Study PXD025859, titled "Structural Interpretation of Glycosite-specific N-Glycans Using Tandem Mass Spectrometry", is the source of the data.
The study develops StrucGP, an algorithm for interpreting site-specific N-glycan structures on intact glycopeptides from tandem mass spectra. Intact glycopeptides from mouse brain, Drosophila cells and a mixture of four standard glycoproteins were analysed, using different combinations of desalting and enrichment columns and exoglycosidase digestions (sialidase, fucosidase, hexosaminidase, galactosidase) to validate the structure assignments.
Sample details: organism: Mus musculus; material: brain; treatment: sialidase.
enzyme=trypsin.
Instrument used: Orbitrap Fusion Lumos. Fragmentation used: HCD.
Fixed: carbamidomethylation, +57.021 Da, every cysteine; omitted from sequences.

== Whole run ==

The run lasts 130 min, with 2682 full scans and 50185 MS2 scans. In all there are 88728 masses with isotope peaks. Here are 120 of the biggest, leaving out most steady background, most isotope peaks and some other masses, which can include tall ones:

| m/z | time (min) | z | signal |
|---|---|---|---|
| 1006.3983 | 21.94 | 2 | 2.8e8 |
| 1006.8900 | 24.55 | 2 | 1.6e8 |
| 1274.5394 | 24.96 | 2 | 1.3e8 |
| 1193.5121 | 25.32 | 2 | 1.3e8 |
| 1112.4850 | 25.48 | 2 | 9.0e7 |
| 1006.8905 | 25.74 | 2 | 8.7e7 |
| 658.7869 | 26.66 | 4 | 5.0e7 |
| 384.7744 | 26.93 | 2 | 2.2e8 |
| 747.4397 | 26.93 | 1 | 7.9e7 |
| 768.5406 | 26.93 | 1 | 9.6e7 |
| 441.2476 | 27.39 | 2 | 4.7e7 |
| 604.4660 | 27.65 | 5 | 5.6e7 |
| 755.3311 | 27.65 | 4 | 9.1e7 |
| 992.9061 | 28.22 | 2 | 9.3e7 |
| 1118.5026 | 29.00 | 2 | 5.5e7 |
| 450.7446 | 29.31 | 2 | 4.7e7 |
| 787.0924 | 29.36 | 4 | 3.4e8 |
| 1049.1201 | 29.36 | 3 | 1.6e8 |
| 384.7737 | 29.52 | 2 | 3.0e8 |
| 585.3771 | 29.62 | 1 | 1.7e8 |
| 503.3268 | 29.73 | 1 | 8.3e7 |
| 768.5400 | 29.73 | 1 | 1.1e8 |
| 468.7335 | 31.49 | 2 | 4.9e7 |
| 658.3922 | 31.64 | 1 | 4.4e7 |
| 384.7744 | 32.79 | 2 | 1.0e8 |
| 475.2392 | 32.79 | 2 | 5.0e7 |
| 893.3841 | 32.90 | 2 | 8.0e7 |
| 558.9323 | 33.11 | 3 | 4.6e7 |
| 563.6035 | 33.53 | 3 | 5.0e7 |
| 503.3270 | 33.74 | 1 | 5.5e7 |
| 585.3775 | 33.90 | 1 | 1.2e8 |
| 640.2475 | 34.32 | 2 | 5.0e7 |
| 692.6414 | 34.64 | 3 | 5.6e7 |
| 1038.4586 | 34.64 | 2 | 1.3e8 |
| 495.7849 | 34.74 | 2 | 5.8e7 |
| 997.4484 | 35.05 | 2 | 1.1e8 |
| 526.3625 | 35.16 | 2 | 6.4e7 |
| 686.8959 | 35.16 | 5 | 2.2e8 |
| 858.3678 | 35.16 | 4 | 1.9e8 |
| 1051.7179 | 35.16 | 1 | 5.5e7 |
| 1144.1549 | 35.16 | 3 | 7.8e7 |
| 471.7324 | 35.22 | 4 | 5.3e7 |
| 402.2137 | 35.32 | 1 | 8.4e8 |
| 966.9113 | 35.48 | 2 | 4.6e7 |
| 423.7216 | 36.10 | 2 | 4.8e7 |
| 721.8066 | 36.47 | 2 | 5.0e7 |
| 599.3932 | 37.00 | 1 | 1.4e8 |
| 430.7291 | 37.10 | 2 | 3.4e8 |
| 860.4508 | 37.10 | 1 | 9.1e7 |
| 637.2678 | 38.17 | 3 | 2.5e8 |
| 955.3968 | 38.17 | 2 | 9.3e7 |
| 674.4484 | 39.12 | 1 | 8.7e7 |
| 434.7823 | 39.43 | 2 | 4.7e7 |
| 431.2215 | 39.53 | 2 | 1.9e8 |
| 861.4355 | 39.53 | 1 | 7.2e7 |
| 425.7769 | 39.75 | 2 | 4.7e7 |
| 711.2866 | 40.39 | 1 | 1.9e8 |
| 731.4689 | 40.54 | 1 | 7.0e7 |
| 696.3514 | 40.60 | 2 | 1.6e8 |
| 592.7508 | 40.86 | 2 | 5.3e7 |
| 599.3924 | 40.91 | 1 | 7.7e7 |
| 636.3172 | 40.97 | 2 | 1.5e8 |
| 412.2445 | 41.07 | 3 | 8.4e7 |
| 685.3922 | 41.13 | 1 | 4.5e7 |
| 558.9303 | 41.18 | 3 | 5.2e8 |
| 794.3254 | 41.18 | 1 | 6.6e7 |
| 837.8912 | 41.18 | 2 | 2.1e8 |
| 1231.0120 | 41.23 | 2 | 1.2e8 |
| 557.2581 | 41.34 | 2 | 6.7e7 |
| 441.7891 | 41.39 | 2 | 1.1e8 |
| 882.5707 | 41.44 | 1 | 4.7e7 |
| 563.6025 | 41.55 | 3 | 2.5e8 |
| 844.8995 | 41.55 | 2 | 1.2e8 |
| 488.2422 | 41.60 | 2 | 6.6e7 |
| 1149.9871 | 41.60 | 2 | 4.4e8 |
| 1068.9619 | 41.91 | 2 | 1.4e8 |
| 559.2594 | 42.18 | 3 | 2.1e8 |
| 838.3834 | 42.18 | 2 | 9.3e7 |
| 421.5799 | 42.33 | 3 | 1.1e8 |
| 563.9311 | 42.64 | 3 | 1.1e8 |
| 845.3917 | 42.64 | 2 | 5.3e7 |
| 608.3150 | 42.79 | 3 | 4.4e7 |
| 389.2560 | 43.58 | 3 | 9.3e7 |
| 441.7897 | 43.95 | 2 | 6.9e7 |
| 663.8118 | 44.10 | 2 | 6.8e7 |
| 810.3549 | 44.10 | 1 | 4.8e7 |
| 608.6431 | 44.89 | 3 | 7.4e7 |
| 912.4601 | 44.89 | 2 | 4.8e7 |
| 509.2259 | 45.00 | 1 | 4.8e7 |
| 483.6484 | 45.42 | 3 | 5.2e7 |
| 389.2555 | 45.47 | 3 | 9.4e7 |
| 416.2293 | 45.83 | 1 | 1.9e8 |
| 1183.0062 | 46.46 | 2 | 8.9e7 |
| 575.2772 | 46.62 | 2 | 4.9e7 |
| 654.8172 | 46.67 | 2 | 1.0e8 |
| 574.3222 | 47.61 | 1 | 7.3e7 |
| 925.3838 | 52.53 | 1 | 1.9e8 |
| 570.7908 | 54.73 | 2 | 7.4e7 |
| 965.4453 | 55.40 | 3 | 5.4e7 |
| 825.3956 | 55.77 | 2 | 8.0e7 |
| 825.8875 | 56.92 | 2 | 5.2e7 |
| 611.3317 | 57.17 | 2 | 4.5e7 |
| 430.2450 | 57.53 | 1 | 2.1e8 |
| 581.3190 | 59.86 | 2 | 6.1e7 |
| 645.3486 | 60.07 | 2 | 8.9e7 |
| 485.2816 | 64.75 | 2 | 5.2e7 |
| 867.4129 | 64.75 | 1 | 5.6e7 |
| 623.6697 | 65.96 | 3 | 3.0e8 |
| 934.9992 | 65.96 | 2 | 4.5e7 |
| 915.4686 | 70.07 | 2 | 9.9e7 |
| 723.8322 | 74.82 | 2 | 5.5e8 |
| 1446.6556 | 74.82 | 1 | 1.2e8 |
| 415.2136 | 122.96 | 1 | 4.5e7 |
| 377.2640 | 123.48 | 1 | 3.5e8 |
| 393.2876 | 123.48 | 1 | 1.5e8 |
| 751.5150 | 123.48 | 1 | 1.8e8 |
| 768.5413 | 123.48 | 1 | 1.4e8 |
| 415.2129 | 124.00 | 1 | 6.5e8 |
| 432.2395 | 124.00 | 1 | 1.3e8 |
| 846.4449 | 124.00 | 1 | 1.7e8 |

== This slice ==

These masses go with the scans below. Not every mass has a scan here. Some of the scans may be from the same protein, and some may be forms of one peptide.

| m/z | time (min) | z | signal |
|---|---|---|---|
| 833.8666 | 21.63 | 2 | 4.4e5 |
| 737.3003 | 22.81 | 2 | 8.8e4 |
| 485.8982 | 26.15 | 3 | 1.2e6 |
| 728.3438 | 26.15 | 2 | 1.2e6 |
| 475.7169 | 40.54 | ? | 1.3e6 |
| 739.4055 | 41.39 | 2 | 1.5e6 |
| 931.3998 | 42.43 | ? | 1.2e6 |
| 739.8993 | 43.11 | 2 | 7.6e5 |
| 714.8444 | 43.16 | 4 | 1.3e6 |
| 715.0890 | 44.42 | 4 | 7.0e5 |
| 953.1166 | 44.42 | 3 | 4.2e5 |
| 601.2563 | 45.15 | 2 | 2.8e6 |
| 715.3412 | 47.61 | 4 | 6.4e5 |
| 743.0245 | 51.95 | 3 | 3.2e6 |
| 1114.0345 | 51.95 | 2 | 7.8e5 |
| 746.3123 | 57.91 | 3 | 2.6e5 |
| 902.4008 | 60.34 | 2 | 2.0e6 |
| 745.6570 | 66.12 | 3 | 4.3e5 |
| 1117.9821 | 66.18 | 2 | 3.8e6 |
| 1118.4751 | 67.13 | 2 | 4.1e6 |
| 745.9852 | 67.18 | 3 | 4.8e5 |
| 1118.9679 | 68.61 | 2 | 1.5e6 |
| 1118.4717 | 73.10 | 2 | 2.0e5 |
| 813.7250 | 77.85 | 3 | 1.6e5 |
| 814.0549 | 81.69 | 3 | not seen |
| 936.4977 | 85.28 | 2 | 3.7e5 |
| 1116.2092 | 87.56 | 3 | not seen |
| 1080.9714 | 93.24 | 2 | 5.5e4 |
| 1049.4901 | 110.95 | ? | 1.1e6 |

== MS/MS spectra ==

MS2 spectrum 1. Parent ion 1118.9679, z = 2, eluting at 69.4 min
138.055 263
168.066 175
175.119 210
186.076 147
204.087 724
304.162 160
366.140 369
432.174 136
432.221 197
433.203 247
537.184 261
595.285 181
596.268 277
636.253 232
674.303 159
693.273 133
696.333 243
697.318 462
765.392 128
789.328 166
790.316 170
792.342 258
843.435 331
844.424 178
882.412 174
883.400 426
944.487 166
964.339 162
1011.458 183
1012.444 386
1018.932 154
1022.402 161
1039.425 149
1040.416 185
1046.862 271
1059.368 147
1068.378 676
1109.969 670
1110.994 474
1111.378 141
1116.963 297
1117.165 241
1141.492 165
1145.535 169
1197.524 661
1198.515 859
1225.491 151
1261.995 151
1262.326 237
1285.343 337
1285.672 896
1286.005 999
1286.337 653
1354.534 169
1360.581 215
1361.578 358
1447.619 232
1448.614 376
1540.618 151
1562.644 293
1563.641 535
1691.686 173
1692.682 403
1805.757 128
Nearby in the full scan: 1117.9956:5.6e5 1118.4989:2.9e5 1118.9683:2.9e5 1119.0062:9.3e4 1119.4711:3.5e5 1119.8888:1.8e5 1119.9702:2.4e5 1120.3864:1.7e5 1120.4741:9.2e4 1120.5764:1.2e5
Interpretation: TTNDLEDSYGQ[Deamidated]EWTYEQ[Deamidated]R
How sure: 0.95
From: Sodium/potassium-transporting ATPase subunit alpha-2 (Atp1a2, Q6PIE5)
Annotated peaks:
ion	m/z
y1	175.119
y2	304.162
b4	432.174
y3	433.203
y4	596.268
b6	674.303
y5	697.318
b7	789.328
y6	883.400
y7	1012.444
b9-NH3	1022.402
b9	1039.425
precursor-H2O++	1109.969
y8	1141.492
y9	1198.515
b11	1225.491
b12	1354.534
y10	1361.578
y11	1448.614
b13	1540.618
y12	1563.641
y13	1692.682
y14	1805.757

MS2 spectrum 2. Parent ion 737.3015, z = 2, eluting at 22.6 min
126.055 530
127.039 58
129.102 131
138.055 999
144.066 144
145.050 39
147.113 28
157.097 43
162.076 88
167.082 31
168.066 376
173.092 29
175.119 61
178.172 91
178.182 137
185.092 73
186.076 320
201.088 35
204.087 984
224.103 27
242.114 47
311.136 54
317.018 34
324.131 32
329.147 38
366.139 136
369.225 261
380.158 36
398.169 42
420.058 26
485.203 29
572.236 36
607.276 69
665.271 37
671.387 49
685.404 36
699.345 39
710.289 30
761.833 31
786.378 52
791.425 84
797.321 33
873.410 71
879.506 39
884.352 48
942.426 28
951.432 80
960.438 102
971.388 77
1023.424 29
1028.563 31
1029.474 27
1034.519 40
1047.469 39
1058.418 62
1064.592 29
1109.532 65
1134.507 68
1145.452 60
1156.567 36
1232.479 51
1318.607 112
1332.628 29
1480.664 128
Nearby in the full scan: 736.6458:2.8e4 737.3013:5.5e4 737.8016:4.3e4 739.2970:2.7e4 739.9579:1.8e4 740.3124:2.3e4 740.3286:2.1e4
Interpretation: SGPSSSSSSSSS[Phospho]PPR
How sure: 0.75
Other contenders: SGPSSSSSSSS[Phospho]SPPR, 0.10; SGPSSSSSSS[Phospho]SSPPR, 0.10
Too few site-determining ions to place the modification firmly.
From: Drebrin (Dbn1, Q9QXS6)
Annotated peaks for the leading candidate:
ion	m/z
y1	175.119
b3-H2O	224.103
b3	242.114
b4-H2O	311.136
b4	329.147
y3	369.225
b5-H2O	398.169
b6-H2O	485.203
b7-H2O	572.236
y13++	665.271
y7-H3PO4	699.345
y6	710.289
y8-H3PO4	786.378
y7	797.321
y9-H3PO4	873.410
y8	884.352
y10-H3PO4	960.438
y9	971.388
y11-H3PO4	1047.469
y10	1058.418
y12-H3PO4	1134.507
y11	1145.452
y12	1232.479

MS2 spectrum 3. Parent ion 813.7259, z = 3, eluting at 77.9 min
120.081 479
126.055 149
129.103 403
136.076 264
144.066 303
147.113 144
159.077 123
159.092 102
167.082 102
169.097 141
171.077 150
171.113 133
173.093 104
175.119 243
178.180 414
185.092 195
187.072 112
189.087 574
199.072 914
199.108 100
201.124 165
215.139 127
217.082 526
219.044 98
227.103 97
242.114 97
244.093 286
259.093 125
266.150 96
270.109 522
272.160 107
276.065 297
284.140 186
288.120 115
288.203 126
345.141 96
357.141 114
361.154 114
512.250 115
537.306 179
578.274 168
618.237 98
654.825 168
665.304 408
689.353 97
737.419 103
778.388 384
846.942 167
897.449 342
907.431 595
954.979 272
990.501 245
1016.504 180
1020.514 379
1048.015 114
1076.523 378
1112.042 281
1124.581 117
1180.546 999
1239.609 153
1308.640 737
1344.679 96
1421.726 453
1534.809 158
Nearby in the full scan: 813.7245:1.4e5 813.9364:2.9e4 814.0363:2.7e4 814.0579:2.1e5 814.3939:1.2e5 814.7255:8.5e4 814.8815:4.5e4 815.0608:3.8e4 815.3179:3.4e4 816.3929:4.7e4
Interpretation: DTAGDASESALLKCIELSCGSVR
How sure: 0.99
From: Sodium/potassium-transporting ATPase subunit alpha-2 (Atp1a2, Q6PIE5)
Annotated peaks:
ion	m/z
int. AS	159.077
int. TA	173.093
y1	175.119
int. DA	187.072
a2	189.087
b2-H2O	199.072
int. LS	201.124
b2	217.082
int. AGD	244.093
b3-H2O	270.109
int. SAL	272.160
b3	288.120
b4	345.141
int. LSC	361.154
y5	578.274
b7	618.237
y11++	654.825
y6	665.304
y7	778.388
y15++	846.942
y8	907.431
y17++	954.979
y18++	990.501
y9	1020.514
y19++	1048.015
y20++	1076.523
y21++	1112.042
y10	1180.546
y11	1308.640
y12	1421.726
y13	1534.809

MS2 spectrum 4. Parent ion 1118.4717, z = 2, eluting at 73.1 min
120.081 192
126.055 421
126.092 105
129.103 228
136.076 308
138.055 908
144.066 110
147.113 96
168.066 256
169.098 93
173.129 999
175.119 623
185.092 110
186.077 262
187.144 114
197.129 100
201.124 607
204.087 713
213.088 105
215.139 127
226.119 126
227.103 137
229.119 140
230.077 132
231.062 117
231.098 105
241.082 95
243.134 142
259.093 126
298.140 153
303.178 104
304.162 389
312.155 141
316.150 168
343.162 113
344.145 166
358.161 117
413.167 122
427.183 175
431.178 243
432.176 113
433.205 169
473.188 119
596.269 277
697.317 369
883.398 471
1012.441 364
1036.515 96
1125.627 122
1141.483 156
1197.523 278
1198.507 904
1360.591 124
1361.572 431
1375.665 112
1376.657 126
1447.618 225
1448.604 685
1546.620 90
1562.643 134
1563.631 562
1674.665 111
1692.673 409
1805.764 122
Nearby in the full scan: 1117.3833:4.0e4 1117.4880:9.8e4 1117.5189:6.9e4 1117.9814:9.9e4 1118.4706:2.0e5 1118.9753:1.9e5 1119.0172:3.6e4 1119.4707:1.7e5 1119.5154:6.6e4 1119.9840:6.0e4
Relative to scan 1, the neutral mass is about 0.99 Da lighter. Recurring here: scan 1's b4, y1, y2, y3, y4, y5, y6 and y7. Shifted by that mass: scan 1's y9 to 1197.523, y10 to 1360.591, y11 to 1447.618, y12 to 1562.643.
Interpretation: TTNDLEDSYGQEWTYEQ[Deamidated]R
How sure: 0.98
From: Sodium/potassium-transporting ATPase subunit alpha-2 (Atp1a2, Q6PIE5)
Annotated peaks:
ion	m/z
imm(Y)	136.076
y1	175.119
b2-H2O	185.092
y2	304.162
int. NDL	343.162
int. DLE	358.161
b4	432.176
y3	433.205
int. DLED	473.188
y4	596.269
y5	697.317
y6	883.398
y7	1012.441
y9	1197.523
y10	1360.591
y11	1447.618
y12	1562.643
y13-NH3	1674.665

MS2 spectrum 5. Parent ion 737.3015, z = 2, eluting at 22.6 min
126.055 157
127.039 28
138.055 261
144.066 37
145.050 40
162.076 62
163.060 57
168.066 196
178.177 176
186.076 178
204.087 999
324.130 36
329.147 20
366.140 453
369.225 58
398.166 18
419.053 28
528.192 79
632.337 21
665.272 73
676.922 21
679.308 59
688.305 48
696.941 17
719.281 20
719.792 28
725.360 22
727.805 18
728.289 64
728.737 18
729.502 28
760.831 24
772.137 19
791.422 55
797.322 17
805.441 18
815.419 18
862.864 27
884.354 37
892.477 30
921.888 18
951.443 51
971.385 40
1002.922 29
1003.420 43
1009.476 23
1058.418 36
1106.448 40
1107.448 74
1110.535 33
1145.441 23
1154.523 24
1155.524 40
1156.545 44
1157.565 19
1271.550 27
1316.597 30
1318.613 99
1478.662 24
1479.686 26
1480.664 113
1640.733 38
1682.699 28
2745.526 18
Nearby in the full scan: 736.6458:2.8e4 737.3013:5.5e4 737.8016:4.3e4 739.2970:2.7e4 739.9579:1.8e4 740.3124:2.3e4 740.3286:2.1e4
Interpretation: SGPSSSSSSSSS[Phospho]PPR
How sure: 0.50
Other contenders: SGPSSSSSSSS[Phospho]SPPR, 0.15; SGPSSSSSSS[Phospho]SSPPR, 0.10; SGPSSSSSS[Phospho]SSSPPR, 0.10
Too few site-determining ions to place the modification firmly.
From: Drebrin (Dbn1, Q9QXS6)
Annotated peaks for the leading candidate:
ion	m/z
b4	329.147
y3	369.225
b5-H2O	398.166
y13++	665.272
precursor-H3PO4++	688.305
precursor-H2O++	728.289
y7	797.322
y8	884.354
y9	971.385
y10	1058.418
y11	1145.441

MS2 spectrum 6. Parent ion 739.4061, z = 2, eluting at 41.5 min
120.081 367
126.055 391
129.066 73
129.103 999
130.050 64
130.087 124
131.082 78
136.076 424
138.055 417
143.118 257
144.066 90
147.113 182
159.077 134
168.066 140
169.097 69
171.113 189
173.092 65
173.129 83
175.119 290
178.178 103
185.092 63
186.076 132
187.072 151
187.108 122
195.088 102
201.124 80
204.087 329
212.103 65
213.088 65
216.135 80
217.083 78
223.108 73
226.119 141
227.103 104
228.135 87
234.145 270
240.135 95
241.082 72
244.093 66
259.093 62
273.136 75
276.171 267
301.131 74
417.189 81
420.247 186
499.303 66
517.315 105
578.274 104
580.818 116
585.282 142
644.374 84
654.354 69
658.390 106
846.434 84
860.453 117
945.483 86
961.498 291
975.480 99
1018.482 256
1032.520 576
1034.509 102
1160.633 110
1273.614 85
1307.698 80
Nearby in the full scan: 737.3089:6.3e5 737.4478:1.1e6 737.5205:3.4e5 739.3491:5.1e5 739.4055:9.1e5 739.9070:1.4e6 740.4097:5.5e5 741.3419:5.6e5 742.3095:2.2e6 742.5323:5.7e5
Interpretation: AVFKAGQENISVSK
How sure: 0.99
From: Sodium/potassium-transporting ATPase subunit alpha-2 (Atp1a2, Q6PIE5)
Annotated peaks:
ion	m/z
imm(F)	120.081
y1-H2O	129.103
y1-NH3	130.087
a2	143.118
y1	147.113
b2	171.113
y2-H2O	216.135
y2	234.145
y4	420.247
b5-H2O	499.303
b5	517.315
y11++	580.818
y12++	654.354
b9	945.483
y9	961.498
y11	1160.633
y12	1307.698

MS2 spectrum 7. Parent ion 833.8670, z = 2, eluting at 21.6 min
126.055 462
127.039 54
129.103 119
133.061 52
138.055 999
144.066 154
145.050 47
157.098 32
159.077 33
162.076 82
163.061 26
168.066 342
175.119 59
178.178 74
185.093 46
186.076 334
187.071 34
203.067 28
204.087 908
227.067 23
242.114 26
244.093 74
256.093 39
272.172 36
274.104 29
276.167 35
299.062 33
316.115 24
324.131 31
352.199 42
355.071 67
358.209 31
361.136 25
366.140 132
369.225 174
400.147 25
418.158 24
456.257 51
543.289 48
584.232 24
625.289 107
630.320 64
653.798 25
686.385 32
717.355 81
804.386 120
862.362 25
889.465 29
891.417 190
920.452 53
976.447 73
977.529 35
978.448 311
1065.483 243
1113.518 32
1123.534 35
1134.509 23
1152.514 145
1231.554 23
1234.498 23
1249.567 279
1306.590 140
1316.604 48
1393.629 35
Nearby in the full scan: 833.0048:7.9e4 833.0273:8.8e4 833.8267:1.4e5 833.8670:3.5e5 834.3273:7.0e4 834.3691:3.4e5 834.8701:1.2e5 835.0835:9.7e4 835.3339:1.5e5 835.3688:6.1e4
Interpretation: ASDSGPSSSSSSSSSPPR
How sure: 0.99
From: Drebrin (Dbn1, Q9QXS6)
Annotated peaks:
ion	m/z
b2	159.077
y1	175.119
int. SGP	242.114
b3-H2O	256.093
y2	272.172
b3	274.104
y3-NH3	352.199
b4	361.136
y3	369.225
b5-H2O	400.147
b5	418.158
y4	456.257
y5	543.289
b7-H2O	584.232
y13++	625.289
y6	630.320
y14++	653.798
y7	717.355
y8	804.386
y9	891.417
y10	978.448
y11	1065.483
y12-H2O	1134.509
y12	1152.514
y13-H2O	1231.554
y13	1249.567
y14	1306.590
y15	1393.629

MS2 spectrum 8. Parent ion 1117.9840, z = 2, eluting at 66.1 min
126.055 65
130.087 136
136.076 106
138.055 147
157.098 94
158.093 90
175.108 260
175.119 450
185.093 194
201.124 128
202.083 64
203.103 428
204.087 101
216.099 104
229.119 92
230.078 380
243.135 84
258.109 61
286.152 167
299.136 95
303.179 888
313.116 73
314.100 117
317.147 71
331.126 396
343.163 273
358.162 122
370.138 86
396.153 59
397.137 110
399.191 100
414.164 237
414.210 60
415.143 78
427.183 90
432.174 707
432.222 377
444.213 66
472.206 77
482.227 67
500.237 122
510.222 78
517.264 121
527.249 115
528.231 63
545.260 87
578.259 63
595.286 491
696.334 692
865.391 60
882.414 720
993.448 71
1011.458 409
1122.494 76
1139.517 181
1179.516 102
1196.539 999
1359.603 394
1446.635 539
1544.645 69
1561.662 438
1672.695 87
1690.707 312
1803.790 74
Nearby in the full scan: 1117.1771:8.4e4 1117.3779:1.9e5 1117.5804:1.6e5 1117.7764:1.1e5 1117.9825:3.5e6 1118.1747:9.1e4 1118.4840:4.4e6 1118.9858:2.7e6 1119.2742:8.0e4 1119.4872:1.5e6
Compared with scan 4, this peptide measures about 0.98 Da lighter. Recurring here: that scan's b4 and y1. Moved by the same mass: scan 4's y2 to 303.179, y3 to 432.222, y4 to 595.286, y5 to 696.334, y6 to 882.414.
Interpretation: TTNDLEDSYGQEWTYEQR
How sure: 0.99
From: Sodium/potassium-transporting ATPase subunit alpha-2 (Atp1a2, Q6PIE5)
Annotated peaks:
ion	m/z
imm(Y)	136.076
y1-NH3	158.093
a2	175.108
y1	175.119
b2-H2O	185.093
int. DL-CO	201.124
int. ND-CO	202.083
b2	203.103
int. TN	216.099
int. DL	229.119
int. ND	230.078
int. LE	243.135
int. QE	258.109
y2-NH3	286.152
b3-H2O	299.136
y2	303.179
int. TND-H2O	313.116
b3	317.147
int. TND	331.126
int. NDL	343.163
int. DLE	358.162
b4-H2O	414.164
y3-H2O	414.210
b4-NH3	415.143
b4	432.174
y3	432.222
int. TNDL	444.213
int. NDLE	472.206
a5	517.264
b5-H2O	527.249
b5-NH3	528.231
b5	545.260
y4-NH3	578.259
y4	595.286
y5	696.334
y6-NH3	865.391
y6	882.414
y7-H2O	993.448
y7	1011.458
y8-NH3	1122.494
y8	1139.517
y9-NH3	1179.516
y9	1196.539
y10	1359.603
y11	1446.635
y12-NH3	1544.645
y12	1561.662
y13-H2O	1672.695
y13	1690.707
y14	1803.790

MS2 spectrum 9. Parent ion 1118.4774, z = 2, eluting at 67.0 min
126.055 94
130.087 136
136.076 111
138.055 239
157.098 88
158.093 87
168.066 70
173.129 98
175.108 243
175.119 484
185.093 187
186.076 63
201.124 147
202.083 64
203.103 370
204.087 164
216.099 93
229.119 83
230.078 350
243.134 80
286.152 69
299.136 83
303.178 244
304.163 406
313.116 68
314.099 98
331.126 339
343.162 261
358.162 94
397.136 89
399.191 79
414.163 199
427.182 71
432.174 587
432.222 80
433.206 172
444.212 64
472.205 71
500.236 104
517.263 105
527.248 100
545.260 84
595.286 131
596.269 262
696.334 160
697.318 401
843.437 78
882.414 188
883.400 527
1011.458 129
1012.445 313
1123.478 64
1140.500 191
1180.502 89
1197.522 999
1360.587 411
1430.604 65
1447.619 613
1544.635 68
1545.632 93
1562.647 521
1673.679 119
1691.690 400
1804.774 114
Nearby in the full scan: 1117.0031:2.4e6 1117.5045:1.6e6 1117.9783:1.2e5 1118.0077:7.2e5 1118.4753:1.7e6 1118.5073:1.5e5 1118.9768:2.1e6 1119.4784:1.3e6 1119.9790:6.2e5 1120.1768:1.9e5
The same precursor as scan 4, but 6 min earlier. Shared peaks include that scan's y4, y5, y6, y7, y9, y10, y11 and y12.
Interpretation: TTNDLEDSYGQEWTYEQ[Deamidated]R
How sure: 0.80
Other contenders: TTNDLEDSYGQ[Deamidated]EWTYEQR, 0.10
Too few site-determining ions to place the modification firmly.
From: Sodium/potassium-transporting ATPase subunit alpha-2 (Atp1a2, Q6PIE5)
Annotated peaks for the leading candidate:
ion	m/z
imm(Y)	136.076
y1-NH3	158.093
a2	175.108
y1	175.119
b2-H2O	185.093
int. DL-CO	201.124
int. ND-CO	202.083
b2	203.103
int. TN	216.099
int. DL	229.119
int. ND	230.078
int. LE	243.134
y2-H2O	286.152
b3-H2O	299.136
y2	304.163
int. TND-H2O	313.116
int. TND	331.126
int. NDL	343.162
int. DLE	358.162
b4-H2O	414.163
b4	432.174
y3	433.206
int. TNDL	444.212
int. NDLE	472.205
a5	517.263
b5-H2O	527.248
b5	545.260
y4	596.269
y5	697.318
y6	883.400
y7	1012.445
y8-NH3	1123.478
y8	1140.500
y9-NH3	1180.502
y9	1197.522
y10	1360.587
y11-NH3	1430.604
y11	1447.619
y12-H2O	1544.635
y12-NH3	1545.632
y12	1562.647
y13-H2O	1673.679
y13	1691.690
y14	1804.774

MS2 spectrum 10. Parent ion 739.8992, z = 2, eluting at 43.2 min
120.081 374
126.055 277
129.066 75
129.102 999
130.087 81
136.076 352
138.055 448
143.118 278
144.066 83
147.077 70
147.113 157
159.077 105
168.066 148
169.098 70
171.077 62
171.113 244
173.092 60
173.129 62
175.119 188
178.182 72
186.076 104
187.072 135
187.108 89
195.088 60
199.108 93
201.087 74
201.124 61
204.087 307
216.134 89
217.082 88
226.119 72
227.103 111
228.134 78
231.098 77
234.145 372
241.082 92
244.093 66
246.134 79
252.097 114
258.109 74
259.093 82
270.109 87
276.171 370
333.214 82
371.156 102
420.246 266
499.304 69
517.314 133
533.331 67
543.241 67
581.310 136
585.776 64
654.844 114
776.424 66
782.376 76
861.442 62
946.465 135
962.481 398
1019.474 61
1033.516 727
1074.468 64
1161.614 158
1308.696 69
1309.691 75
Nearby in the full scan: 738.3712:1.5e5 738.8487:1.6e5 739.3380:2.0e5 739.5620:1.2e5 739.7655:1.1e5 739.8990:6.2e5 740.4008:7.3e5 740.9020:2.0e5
Relative to scan 6, this peptide measures about 0.99 Da heavier. Recurring here: that scan's b2, b5, y1, y2 and y4. Shifted by that mass, divided by the ion's charge: scan 6's b9 to 946.465, y9 to 962.481, y11 to 1161.614, y11++ to 581.310, y12++ to 654.844.
Interpretation: AVFKAGQ[Deamidated]ENISVSK
How sure: 0.75
Other contenders: AVFKAGQEN[Deamidated]ISVSK, 0.20
Too few site-determining ions to place the modification firmly.
From: Sodium/potassium-transporting ATPase subunit alpha-2 (Atp1a2, Q6PIE5)
Annotated peaks for the leading candidate:
ion	m/z
imm(F)	120.081
int. AG	129.066
y1-H2O	129.102
y1-NH3	130.087
a2	143.118
y1	147.113
int. GQ[Deamidated]-CO	159.077
int. SV-H2O	169.098
b2	171.113
int. IS-CO	173.129
int. GQ[Deamidated]	187.072
int. SV	187.108
int. IS	201.124
y2-H2O	216.134
int. NI	228.134
int. Q[Deamidated]E-CO	231.098
y2	234.145
int. Q[Deamidated]E-H2O	241.082
int. EN	244.093
int. AGQ[Deamidated]	258.109
int. Q[Deamidated]E	259.093
int. FK	276.171
y3	333.214
y4	420.246
b5-H2O	499.304
b5	517.314
y5	533.331
y11++	581.310
y12++	654.844
y7	776.424
b9	946.465
y9	962.481
y10	1033.516
y11	1161.614

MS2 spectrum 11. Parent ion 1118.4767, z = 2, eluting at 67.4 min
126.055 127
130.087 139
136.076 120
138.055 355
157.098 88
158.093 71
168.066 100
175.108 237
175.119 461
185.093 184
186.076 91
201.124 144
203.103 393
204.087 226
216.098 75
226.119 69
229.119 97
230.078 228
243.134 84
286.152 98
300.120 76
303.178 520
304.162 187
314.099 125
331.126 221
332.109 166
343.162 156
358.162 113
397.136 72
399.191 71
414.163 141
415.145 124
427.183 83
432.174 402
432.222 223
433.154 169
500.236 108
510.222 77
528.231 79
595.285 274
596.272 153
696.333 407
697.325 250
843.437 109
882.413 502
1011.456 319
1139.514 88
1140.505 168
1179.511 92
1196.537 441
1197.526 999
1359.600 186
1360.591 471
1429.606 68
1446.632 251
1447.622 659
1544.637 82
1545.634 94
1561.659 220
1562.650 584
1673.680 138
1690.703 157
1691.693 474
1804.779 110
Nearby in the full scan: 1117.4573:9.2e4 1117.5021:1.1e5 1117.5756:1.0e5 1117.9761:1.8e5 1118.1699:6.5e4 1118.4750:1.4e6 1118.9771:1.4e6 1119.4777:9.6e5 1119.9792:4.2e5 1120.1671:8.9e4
The same precursor as scan 4, but 6 min earlier. A modification may sit on another residue here, which would move the fragments between the two sites. The peaks in common include scan 4's b4, y1, y9, y10, y11 and y12.
Interpretation: TTNDLEDSYGQ[Deamidated]EWTYEQR
How sure: 0.80
From: Sodium/potassium-transporting ATPase subunit alpha-2 (Atp1a2, Q6PIE5), if the peptide is right
Annotated peaks:
ion	m/z
imm(Y)	136.076
y1-NH3	158.093
a2	175.108
y1	175.119
b2-H2O	185.093
int. DL-CO	201.124
b2	203.103
int. TN	216.098
int. DL	229.119
int. ND	230.078
int. LE	243.134
y2-NH3	286.152
b3-NH3	300.120
y2	303.178
int. EDS-H2O	314.099
int. TND	331.126
int. EDS	332.109
int. NDL	343.162
int. DLE	358.162
b4-H2O	414.163
b4-NH3	415.145
b4	432.174
y3	432.222
b5-NH3	528.231
y4	595.285
y5	696.333
y6	882.413
y7	1011.456
y8	1140.505
y9-H2O	1179.511
y9	1197.526
y10	1360.591
y11-H2O	1429.606
y11	1447.622
y12-H2O	1544.637
y12-NH3	1545.634
y12	1562.650
y13-H2O	1673.680
y13	1691.693
y14	1804.779

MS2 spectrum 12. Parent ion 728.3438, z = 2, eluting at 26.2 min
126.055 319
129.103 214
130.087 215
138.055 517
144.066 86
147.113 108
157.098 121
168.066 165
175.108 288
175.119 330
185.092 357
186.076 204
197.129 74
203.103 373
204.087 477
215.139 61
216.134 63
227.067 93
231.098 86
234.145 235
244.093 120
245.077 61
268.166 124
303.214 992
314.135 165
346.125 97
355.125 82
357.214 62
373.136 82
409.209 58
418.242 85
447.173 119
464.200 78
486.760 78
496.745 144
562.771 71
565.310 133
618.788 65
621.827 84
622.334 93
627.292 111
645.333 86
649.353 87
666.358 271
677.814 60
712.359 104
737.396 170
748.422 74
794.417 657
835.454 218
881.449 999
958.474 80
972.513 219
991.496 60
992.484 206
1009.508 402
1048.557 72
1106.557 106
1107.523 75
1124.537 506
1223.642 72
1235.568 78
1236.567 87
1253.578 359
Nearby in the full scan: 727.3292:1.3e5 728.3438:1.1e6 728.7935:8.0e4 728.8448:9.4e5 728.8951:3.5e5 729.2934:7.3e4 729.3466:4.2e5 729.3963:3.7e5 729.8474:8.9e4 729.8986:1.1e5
Interpretation: TTEDQSGATFDKR
How sure: 0.99
From: Sodium/potassium-transporting ATPase subunit alpha-2 (Atp1a2, Q6PIE5)
Annotated peaks:
ion	m/z
a2	175.108
y1	175.119
b2-H2O	185.092
b2	203.103
int. ED-H2O	227.067
int. TE	231.098
int. DQ	244.093
int. ED	245.077
y2	303.214
b3-H2O	314.135
int. TED	346.125
int. EDQ-H2O	355.125
int. EDQ	373.136
y3	418.242
b4	447.173
y9-NH3++	496.745
y10++	562.771
y4	565.310
y11++	627.292
y5	666.358
y12++	677.814
y6	737.396
y7	794.417
y8	881.449
y9-H2O	991.496
y9-NH3	992.484
y9	1009.508
y10	1124.537
y11-H2O	1235.568
y11-H2O 13C	1236.567
y11	1253.578

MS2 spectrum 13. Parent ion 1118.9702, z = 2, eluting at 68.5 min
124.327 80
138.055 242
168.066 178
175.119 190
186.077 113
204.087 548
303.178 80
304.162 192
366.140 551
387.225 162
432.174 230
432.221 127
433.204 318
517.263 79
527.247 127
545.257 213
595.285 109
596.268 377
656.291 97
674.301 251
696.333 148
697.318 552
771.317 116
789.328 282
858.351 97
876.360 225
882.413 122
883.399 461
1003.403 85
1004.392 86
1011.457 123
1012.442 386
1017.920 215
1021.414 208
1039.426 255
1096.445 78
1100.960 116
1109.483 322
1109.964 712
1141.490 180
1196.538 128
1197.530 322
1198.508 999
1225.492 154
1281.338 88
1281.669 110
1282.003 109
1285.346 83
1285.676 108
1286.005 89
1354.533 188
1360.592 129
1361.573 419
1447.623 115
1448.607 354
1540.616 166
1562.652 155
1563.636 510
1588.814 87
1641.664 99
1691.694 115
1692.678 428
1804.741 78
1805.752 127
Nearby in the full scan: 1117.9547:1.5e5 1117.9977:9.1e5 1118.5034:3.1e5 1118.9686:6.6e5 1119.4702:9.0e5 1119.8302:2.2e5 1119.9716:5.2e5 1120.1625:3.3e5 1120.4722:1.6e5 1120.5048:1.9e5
Same precursor as scan 1. The peaks in common include that scan's y7, y8, y9, y10, y11, y12, y13 and y14.
Interpretation: TTNDLEDSYGQ[Deamidated]EWTYEQ[Deamidated]R
How sure: 0.99
From: Sodium/potassium-transporting ATPase subunit alpha-2 (Atp1a2, Q6PIE5)
Annotated peaks:
ion	m/z
y1	175.119
y2	304.162
b4	432.174
y3	433.204
a5	517.263
b5-H2O	527.247
b5	545.257
y4	596.268
b6-H2O	656.291
b6	674.301
y5	697.318
b7-H2O	771.317
b7	789.328
b8-H2O	858.351
b8	876.360
y6	883.399
y7	1012.442
y16++	1017.920
b9-H2O	1021.414
b9	1039.426
b10	1096.445
precursor-H2O++	1109.964
y8	1141.490
y9	1198.508
b11	1225.492
b12	1354.533
y10	1361.573
y11	1448.607
b13	1540.616
y12	1563.636
b14	1641.664
y13	1692.678
b15	1804.741
y14	1805.752

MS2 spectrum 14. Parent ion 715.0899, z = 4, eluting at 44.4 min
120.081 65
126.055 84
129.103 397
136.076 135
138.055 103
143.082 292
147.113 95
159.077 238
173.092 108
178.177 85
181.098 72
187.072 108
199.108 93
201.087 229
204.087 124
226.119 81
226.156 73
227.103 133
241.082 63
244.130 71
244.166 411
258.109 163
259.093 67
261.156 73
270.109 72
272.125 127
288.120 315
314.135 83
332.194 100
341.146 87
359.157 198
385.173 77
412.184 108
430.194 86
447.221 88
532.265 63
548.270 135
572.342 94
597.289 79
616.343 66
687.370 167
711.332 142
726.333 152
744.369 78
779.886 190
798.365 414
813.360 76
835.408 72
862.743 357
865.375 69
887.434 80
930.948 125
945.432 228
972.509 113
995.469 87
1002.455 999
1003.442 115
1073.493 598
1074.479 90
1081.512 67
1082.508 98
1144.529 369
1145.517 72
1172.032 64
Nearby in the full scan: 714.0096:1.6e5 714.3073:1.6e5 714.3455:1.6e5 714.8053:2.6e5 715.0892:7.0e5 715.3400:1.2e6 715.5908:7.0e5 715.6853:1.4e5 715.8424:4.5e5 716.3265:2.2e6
Interpretation: AAQ[Deamidated]PPTETAESSQAEEEKDAVDEAKPK
How sure: 0.98
From: Neuromodulin (Gap43, P06837)
Annotated peaks:
ion	m/z
y1-H2O	129.103
b2	143.082
y1	147.113
y2-H2O	226.156
a3	244.130
y2	244.166
int. AES-H2O	270.109
b3	272.125
int. AES	288.120
y5	572.342
int. PPTETA	597.289
y6	687.370
y13++	744.369
y14++	779.886
y15-NH3++	835.408
y24+++	862.743
y16++	887.434
y17++	930.948
y9	972.509
y18++	995.469
y20++	1081.512

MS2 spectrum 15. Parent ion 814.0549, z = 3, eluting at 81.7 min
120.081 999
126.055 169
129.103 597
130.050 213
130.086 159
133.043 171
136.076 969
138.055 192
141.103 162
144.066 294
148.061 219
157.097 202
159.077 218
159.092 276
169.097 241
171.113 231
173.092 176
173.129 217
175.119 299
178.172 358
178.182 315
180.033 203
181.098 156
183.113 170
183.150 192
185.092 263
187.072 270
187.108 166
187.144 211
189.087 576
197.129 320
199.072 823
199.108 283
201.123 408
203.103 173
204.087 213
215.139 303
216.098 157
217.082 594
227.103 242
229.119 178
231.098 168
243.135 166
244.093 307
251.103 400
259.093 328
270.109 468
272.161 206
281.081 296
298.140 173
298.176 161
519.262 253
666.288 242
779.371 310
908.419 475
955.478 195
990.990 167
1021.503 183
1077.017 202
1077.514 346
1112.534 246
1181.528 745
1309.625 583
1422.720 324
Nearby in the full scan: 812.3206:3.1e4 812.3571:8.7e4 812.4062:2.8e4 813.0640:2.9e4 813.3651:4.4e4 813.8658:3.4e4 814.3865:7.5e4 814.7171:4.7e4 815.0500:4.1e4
Interpretation: unassigned

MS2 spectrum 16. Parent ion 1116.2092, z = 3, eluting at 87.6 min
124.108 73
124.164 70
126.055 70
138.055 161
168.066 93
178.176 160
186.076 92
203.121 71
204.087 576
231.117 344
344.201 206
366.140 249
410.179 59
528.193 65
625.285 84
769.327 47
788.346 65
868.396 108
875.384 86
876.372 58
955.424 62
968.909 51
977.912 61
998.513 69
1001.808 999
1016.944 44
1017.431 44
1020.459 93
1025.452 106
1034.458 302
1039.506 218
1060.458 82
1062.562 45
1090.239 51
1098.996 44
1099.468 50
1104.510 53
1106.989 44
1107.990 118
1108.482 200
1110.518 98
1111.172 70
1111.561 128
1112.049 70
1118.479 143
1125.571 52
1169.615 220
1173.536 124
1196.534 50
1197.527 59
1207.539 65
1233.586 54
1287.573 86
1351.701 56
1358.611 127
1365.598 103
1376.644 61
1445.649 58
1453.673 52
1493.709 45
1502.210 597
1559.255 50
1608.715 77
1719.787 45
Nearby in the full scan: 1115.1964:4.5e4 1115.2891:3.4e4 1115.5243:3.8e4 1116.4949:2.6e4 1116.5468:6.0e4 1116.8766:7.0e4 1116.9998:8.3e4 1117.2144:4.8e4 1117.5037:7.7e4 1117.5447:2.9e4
Interpretation: no reliable match

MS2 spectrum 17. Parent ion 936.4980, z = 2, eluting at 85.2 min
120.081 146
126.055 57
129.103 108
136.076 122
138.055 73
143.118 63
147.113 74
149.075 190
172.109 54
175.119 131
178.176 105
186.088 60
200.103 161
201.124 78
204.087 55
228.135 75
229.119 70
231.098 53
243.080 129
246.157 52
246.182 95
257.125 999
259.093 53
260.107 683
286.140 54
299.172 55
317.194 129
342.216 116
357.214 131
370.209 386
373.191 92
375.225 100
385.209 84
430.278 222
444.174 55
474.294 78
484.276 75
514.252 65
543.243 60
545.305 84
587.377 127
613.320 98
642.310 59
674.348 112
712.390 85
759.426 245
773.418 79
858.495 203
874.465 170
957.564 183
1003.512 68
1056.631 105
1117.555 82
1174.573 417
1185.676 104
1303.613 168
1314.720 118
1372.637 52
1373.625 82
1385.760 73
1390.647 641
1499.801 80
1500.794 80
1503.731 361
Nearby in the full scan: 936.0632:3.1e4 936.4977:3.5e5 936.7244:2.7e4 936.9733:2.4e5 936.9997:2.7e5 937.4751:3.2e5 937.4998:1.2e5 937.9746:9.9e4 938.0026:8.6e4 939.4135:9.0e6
Interpretation: MQLNAEEVVVGDLVEVK
How sure: 0.50
Other contenders: MQINAEEVVVGDLVEVK, 0.50
The sequence fits with Ile and with Leu.
From: Sodium/potassium-transporting ATPase subunit alpha-2 (Atp1a2, Q6PIE5) (or a close relative)
Annotated peaks for the leading candidate:
ion	m/z
y1-H2O	129.103
y1	147.113
b2-NH3	243.080
y2	246.182
b2	260.107
int. GDL	286.140
int. LNA	299.172
y3-H2O	357.214
b3	373.191
y3	375.225
int. VGDL	385.209
int. NAEE	444.174
y4	474.294
y5	587.377
y7	759.426
y8	858.495
y9	957.564
y10	1056.631
y11	1185.676
y12	1314.720
y13	1385.760
y14	1499.801
y14 13C	1500.794

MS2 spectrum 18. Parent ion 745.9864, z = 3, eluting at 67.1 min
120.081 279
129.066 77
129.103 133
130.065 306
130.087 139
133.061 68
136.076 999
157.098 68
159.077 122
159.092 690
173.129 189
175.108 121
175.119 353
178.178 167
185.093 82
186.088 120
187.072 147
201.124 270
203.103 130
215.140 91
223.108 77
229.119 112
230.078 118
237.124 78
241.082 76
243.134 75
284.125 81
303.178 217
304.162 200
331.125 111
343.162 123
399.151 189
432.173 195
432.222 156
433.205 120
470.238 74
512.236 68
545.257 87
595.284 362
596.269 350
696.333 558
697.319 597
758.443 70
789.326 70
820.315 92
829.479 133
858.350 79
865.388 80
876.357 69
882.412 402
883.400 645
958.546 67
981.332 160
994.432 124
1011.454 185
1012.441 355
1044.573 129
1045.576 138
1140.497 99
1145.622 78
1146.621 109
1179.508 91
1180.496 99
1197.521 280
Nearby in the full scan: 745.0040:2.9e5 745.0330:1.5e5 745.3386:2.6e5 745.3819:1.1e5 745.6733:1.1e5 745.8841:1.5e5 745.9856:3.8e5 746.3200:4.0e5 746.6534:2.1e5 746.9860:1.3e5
Interpretation: TTNDLEDSYGQEWTYEQ[Deamidated]R
How sure: 0.45
Other contenders: TTNDLEDSYGQ[Deamidated]EWTYEQR, 0.40
Too few site-determining ions to place the modification firmly.
From: Sodium/potassium-transporting ATPase subunit alpha-2 (Atp1a2, Q6PIE5)
Annotated peaks for the leading candidate:
ion	m/z
imm(Y)	136.076
imm(W)	159.092
a2	175.108
y1	175.119
b2-H2O	185.093
int. GQ	186.088
int. DL-CO	201.124
b2	203.103
int. LE-CO	215.140
int. DL	229.119
int. ND	230.078
int. LE	243.134
y2	304.162
int. TND	331.125
int. NDL	343.162
b4	432.173
y3	433.205
b5	545.257
y4	596.269
y5	697.319
b7	789.326
b8-H2O	858.350
y6-H2O	865.388
b8	876.357
y6	883.400
y7-H2O	994.432
y7	1012.441
y8	1140.497
y9-H2O	1179.508
y9-NH3	1180.496
y9	1197.521

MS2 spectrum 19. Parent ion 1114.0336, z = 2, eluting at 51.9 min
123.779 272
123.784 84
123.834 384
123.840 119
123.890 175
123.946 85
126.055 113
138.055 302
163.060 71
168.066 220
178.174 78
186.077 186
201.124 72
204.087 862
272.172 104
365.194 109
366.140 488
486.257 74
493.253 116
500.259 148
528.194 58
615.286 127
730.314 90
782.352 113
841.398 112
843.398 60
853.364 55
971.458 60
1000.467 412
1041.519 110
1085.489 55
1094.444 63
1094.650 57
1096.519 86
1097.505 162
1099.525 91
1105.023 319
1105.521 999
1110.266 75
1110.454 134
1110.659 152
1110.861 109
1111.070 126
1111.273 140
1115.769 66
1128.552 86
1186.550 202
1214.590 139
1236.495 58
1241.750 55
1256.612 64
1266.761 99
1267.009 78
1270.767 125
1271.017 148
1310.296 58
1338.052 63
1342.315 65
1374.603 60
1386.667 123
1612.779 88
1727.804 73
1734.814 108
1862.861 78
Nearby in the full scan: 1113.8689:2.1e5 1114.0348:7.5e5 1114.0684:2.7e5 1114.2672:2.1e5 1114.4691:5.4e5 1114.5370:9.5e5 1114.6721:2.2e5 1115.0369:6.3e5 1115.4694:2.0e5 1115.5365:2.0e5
Interpretation: NLHQSNFSLSGAQIDDNNPR
How sure: 0.99
From: Dihydropyrimidinase-related protein 1 (Crmp1, P97427)
Annotated peaks:
ion	m/z
y2	272.172
b3	365.194
b4	493.253
y4	500.259
y5	615.286
y6	730.314
b7	841.398
y7	843.398
y8	971.458
y18++	1000.467
b9	1041.519
y10	1099.525
precursor-H2O++	1105.023
precursor-NH3++	1105.521
b10	1128.552
y11	1186.550
b12	1256.612
y13	1386.667
b15	1612.779
b16	1727.804
y16	1734.814
y17	1862.861

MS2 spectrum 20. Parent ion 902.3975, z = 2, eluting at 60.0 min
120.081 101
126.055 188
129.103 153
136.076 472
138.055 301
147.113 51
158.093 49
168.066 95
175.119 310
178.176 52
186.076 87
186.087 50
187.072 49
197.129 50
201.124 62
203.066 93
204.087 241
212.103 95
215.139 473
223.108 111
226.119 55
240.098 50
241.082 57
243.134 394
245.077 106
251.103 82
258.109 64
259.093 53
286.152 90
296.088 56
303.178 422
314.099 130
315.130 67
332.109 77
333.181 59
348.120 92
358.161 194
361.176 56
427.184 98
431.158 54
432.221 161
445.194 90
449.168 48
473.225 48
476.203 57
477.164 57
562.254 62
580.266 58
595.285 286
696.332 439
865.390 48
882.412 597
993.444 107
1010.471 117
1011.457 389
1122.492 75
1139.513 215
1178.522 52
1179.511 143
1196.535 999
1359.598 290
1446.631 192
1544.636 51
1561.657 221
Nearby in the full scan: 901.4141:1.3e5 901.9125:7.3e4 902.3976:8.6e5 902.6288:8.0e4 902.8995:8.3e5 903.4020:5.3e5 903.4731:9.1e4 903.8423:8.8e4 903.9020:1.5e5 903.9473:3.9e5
Relative to scan 8, this peptide measures about 431.17 Da lighter. Recurring here: scan 8's y5, y6, y7, y8, y9, y10, y11 and y12.
Interpretation: LEDSYGQEWTYEQR
How sure: 0.99
From: Sodium/potassium-transporting ATPase subunit alpha-2 (Atp1a2, Q6PIE5)
Annotated peaks:
ion	m/z
imm(Y)	136.076
y1-NH3	158.093
y1	175.119
int. GQ	186.087
int. DS	203.066
a2	215.139
int. SY-CO	223.108
int. QE-H2O	240.098
b2	243.134
int. ED	245.077
int. SY	251.103
int. QE	258.109
y2-NH3	286.152
y2	303.178
int. EDS-H2O	314.099
int. GQE	315.130
int. EDS	332.109
b3	358.161
b4-H2O	427.184
y3	432.221
b4	445.194
y4	595.285
y5	696.332
y6-NH3	865.390
y6	882.412
y7-H2O	993.444
y7	1011.457
y8-NH3	1122.492
y8	1139.513
y9-H2O	1178.522
y9-NH3	1179.511
y9	1196.535
y10	1359.598
y11	1446.631
y12-NH3	1544.636
y12	1561.657

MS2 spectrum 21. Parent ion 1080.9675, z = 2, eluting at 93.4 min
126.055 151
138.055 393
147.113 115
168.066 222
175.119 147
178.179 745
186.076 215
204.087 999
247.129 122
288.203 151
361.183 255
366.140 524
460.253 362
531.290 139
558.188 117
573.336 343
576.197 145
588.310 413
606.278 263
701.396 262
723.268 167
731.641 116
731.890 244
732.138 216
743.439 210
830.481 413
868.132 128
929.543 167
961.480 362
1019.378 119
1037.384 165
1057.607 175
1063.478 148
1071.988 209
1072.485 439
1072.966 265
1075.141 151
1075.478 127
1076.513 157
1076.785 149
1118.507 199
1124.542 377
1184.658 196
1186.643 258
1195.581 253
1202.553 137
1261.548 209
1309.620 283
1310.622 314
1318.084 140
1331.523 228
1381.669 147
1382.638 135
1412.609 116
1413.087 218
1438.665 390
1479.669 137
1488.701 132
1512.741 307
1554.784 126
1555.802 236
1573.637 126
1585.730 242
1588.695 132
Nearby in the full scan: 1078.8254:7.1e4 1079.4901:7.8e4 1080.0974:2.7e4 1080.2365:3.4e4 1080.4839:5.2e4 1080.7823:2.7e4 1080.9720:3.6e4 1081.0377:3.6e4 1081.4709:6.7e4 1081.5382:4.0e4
Interpretation: EMQ[Deamidated]DAFQ[Deamidated]NAYMELGGLGER
How sure: 0.90
Other contenders: EMQ[Deamidated]DAFQN[Deamidated]AYMELGGLGER, 0.05
Too few site-determining ions to place the modification firmly.
From: Sodium/potassium-transporting ATPase subunit alpha-2 (Atp1a2, Q6PIE5)
Annotated peaks for the leading candidate:
ion	m/z
y1	175.119
y3	361.183
y5	531.290
b5-H2O	558.188
b5	576.197
y6	588.310
y7	701.396
b6	723.268
y9	961.480
b9-H2O	1019.378
b9	1037.384
y10	1124.542
y11	1195.581
y12	1309.620
y12 13C	1310.622
y13	1438.665
y14	1585.730

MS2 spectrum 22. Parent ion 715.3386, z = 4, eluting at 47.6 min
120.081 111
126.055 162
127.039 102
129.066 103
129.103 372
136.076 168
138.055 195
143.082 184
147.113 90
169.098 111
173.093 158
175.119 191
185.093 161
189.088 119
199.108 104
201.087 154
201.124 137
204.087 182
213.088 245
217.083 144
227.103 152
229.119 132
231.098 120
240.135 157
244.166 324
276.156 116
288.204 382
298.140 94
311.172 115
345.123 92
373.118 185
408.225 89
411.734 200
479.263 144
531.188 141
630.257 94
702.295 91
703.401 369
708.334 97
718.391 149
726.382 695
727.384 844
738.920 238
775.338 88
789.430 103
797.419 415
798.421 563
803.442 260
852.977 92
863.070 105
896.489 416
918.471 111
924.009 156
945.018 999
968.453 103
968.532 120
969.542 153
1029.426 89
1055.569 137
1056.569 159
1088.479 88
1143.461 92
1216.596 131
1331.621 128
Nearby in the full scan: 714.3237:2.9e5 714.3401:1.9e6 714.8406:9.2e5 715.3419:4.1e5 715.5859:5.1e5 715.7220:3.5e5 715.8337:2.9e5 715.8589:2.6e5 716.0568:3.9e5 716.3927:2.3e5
Interpretation: unknown

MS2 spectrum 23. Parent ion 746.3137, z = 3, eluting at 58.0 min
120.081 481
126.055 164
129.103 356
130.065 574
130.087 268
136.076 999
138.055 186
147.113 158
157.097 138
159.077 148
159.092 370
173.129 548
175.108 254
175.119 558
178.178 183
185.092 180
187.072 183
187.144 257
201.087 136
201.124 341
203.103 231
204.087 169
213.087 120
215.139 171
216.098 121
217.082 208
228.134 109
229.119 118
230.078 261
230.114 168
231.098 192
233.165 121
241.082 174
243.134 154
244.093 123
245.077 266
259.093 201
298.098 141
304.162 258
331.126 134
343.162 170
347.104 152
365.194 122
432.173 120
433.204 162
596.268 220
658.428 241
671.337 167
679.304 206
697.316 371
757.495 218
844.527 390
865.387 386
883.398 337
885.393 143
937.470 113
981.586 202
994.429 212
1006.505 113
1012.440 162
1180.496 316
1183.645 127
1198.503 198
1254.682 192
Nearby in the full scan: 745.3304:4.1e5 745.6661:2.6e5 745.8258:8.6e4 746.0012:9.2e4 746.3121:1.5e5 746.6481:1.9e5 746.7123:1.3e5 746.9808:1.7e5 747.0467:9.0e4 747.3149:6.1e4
The same neutral mass as scan 1, in a different charge state, but 11 min earlier. The peaks in common include that scan's y1, y2, y3, y4, y5, y6, y7 and y9.
Interpretation: TTNDLEDSYGQ[Deamidated]EWTYEQ[Deamidated]R
How sure: 0.95
From: Sodium/potassium-transporting ATPase subunit alpha-2 (Atp1a2, Q6PIE5)
Annotated peaks:
ion	m/z
imm(Y)	136.076
imm(W)	159.092
a2	175.108
y1	175.119
b2-H2O	185.092
b2	203.103
y2	304.162
int. TND	331.126
int. NDL	343.162
b4	432.173
y3	433.204
y4	596.268
y5-H2O	679.304
y5	697.316
y6-H2O	865.387
y6	883.398
y7-H2O	994.429
y7	1012.440
y9-H2O	1180.496
y9	1198.503

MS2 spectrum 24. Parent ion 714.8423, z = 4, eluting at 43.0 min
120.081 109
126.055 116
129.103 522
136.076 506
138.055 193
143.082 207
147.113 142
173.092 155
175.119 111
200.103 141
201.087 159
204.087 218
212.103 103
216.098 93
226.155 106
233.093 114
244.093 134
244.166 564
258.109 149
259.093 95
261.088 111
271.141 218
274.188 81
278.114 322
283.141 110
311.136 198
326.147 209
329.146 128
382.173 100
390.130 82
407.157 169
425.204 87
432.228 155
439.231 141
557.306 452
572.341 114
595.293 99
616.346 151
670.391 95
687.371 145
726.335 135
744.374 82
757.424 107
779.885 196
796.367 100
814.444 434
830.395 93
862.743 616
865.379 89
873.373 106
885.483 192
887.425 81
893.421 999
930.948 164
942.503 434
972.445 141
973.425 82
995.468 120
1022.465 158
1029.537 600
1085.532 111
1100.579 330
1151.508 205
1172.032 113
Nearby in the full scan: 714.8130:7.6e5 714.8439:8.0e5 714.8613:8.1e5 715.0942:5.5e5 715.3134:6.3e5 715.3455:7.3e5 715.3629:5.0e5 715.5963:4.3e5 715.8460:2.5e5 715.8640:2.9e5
Against scan 14, this peptide measures about 0.99 Da lighter. Shared peaks include that scan's y2, y5, y6, y14++, y16++, y17++, y18++ and y24+++. Shifted by that mass: scan 14's b3 to 271.141.
Interpretation: AAQPPTETAESSQAEEEKDAVDEAKPK
How sure: 0.99
From: Neuromodulin (Gap43, P06837)
Annotated peaks:
ion	m/z
y1-H2O	129.103
b2	143.082
y1	147.113
y2-H2O	226.155
y2	244.166
b3	271.141
int. QAE-H2O	311.136
int. QAE	329.146
int. PPTE	425.204
y5	572.341
y6	687.371
y14++	779.885
y23+++	830.395
y24+++	862.743
y16++	887.425
y17++	930.948
y18++	995.468
y19-NH3++	1022.465

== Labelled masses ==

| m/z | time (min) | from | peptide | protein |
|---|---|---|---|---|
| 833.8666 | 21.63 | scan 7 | ASDSGPSSSSSSSSSPPR | Dbn1 |
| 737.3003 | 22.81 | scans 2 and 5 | SGPSSSSSSSSS[Phospho]PPR (site uncertain) | Dbn1 |
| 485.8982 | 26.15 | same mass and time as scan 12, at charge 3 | TTEDQSGATFDKR | Atp1a2 |
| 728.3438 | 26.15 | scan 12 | TTEDQSGATFDKR | Atp1a2 |
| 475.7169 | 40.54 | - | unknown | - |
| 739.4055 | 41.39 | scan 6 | AVFKAGQENISVSK | Atp1a2 |
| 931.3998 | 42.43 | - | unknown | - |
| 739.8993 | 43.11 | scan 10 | AVFKAGQ[Deamidated]ENISVSK (site uncertain) | Atp1a2 |
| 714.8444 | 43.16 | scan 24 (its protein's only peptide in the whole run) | AAQPPTETAESSQAEEEKDAVDEAKPK | Gap43 (rests on one peptide) |
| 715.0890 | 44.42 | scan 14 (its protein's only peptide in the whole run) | AAQ[Deamidated]PPTETAESSQAEEEKDAVDEAKPK | Gap43 (rests on one peptide) |
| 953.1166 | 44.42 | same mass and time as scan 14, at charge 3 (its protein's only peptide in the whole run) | AAQ[Deamidated]PPTETAESSQAEEEKDAVDEAKPK | Gap43 (rests on one peptide) |
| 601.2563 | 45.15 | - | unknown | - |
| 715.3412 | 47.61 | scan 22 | unknown | - |
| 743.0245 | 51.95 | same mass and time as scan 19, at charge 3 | NLHQSNFSLSGAQIDDNNPR | Crmp1 |
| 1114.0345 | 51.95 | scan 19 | NLHQSNFSLSGAQIDDNNPR | Crmp1 |
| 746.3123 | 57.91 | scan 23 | TTNDLEDSYGQ[Deamidated]EWTYEQ[Deamidated]R | Atp1a2 |
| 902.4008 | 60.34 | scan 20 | LEDSYGQEWTYEQR | Atp1a2 |
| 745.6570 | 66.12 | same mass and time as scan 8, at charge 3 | TTNDLEDSYGQEWTYEQR | Atp1a2 |
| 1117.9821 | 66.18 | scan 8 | TTNDLEDSYGQEWTYEQR | Atp1a2 |
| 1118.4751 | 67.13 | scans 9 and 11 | TTNDLEDSYGQEWTYEQ[Deamidated]R (site uncertain) | Atp1a2 |
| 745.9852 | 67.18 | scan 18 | TTNDLEDSYGQEWTYEQ[Deamidated]R (site uncertain) | Atp1a2 |
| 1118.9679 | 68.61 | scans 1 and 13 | TTNDLEDSYGQ[Deamidated]EWTYEQ[Deamidated]R | Atp1a2 |
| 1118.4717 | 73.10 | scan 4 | TTNDLEDSYGQEWTYEQ[Deamidated]R | Atp1a2 |
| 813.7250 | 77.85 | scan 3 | DTAGDASESALLKCIELSCGSVR | Atp1a2 |
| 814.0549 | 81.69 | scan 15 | unknown | - |
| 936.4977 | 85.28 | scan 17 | MQLNAEEVVVGDLVEVK (I or L uncertain) | Atp1a2 (or a close relative) |
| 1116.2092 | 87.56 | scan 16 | unknown | - |
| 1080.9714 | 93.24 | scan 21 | EMQ[Deamidated]DAFQ[Deamidated]NAYMELGGLGER (site uncertain) | Atp1a2 |
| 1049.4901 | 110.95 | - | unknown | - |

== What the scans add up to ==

- Scans 1, 3, 4, 6, 8, 9, 10, 12, 13, 17, 18, 20, 21 and 23: 7 peptides of Sodium/potassium-transporting ATPase subunit alpha-2 (Atp1a2, Q6PIE5). These scans cover residues 176-192, 400-412, 429-442, 444-466, 530-548 and 891-908 of its 1020 residues. 1 of the peptides could also come from a close relative. Scan 11 may belong here too.
- Scans 2, 5 and 7: 2 peptides of Drebrin (Dbn1, Q9QXS6). These scans cover residues 330-347 of its 706 residues.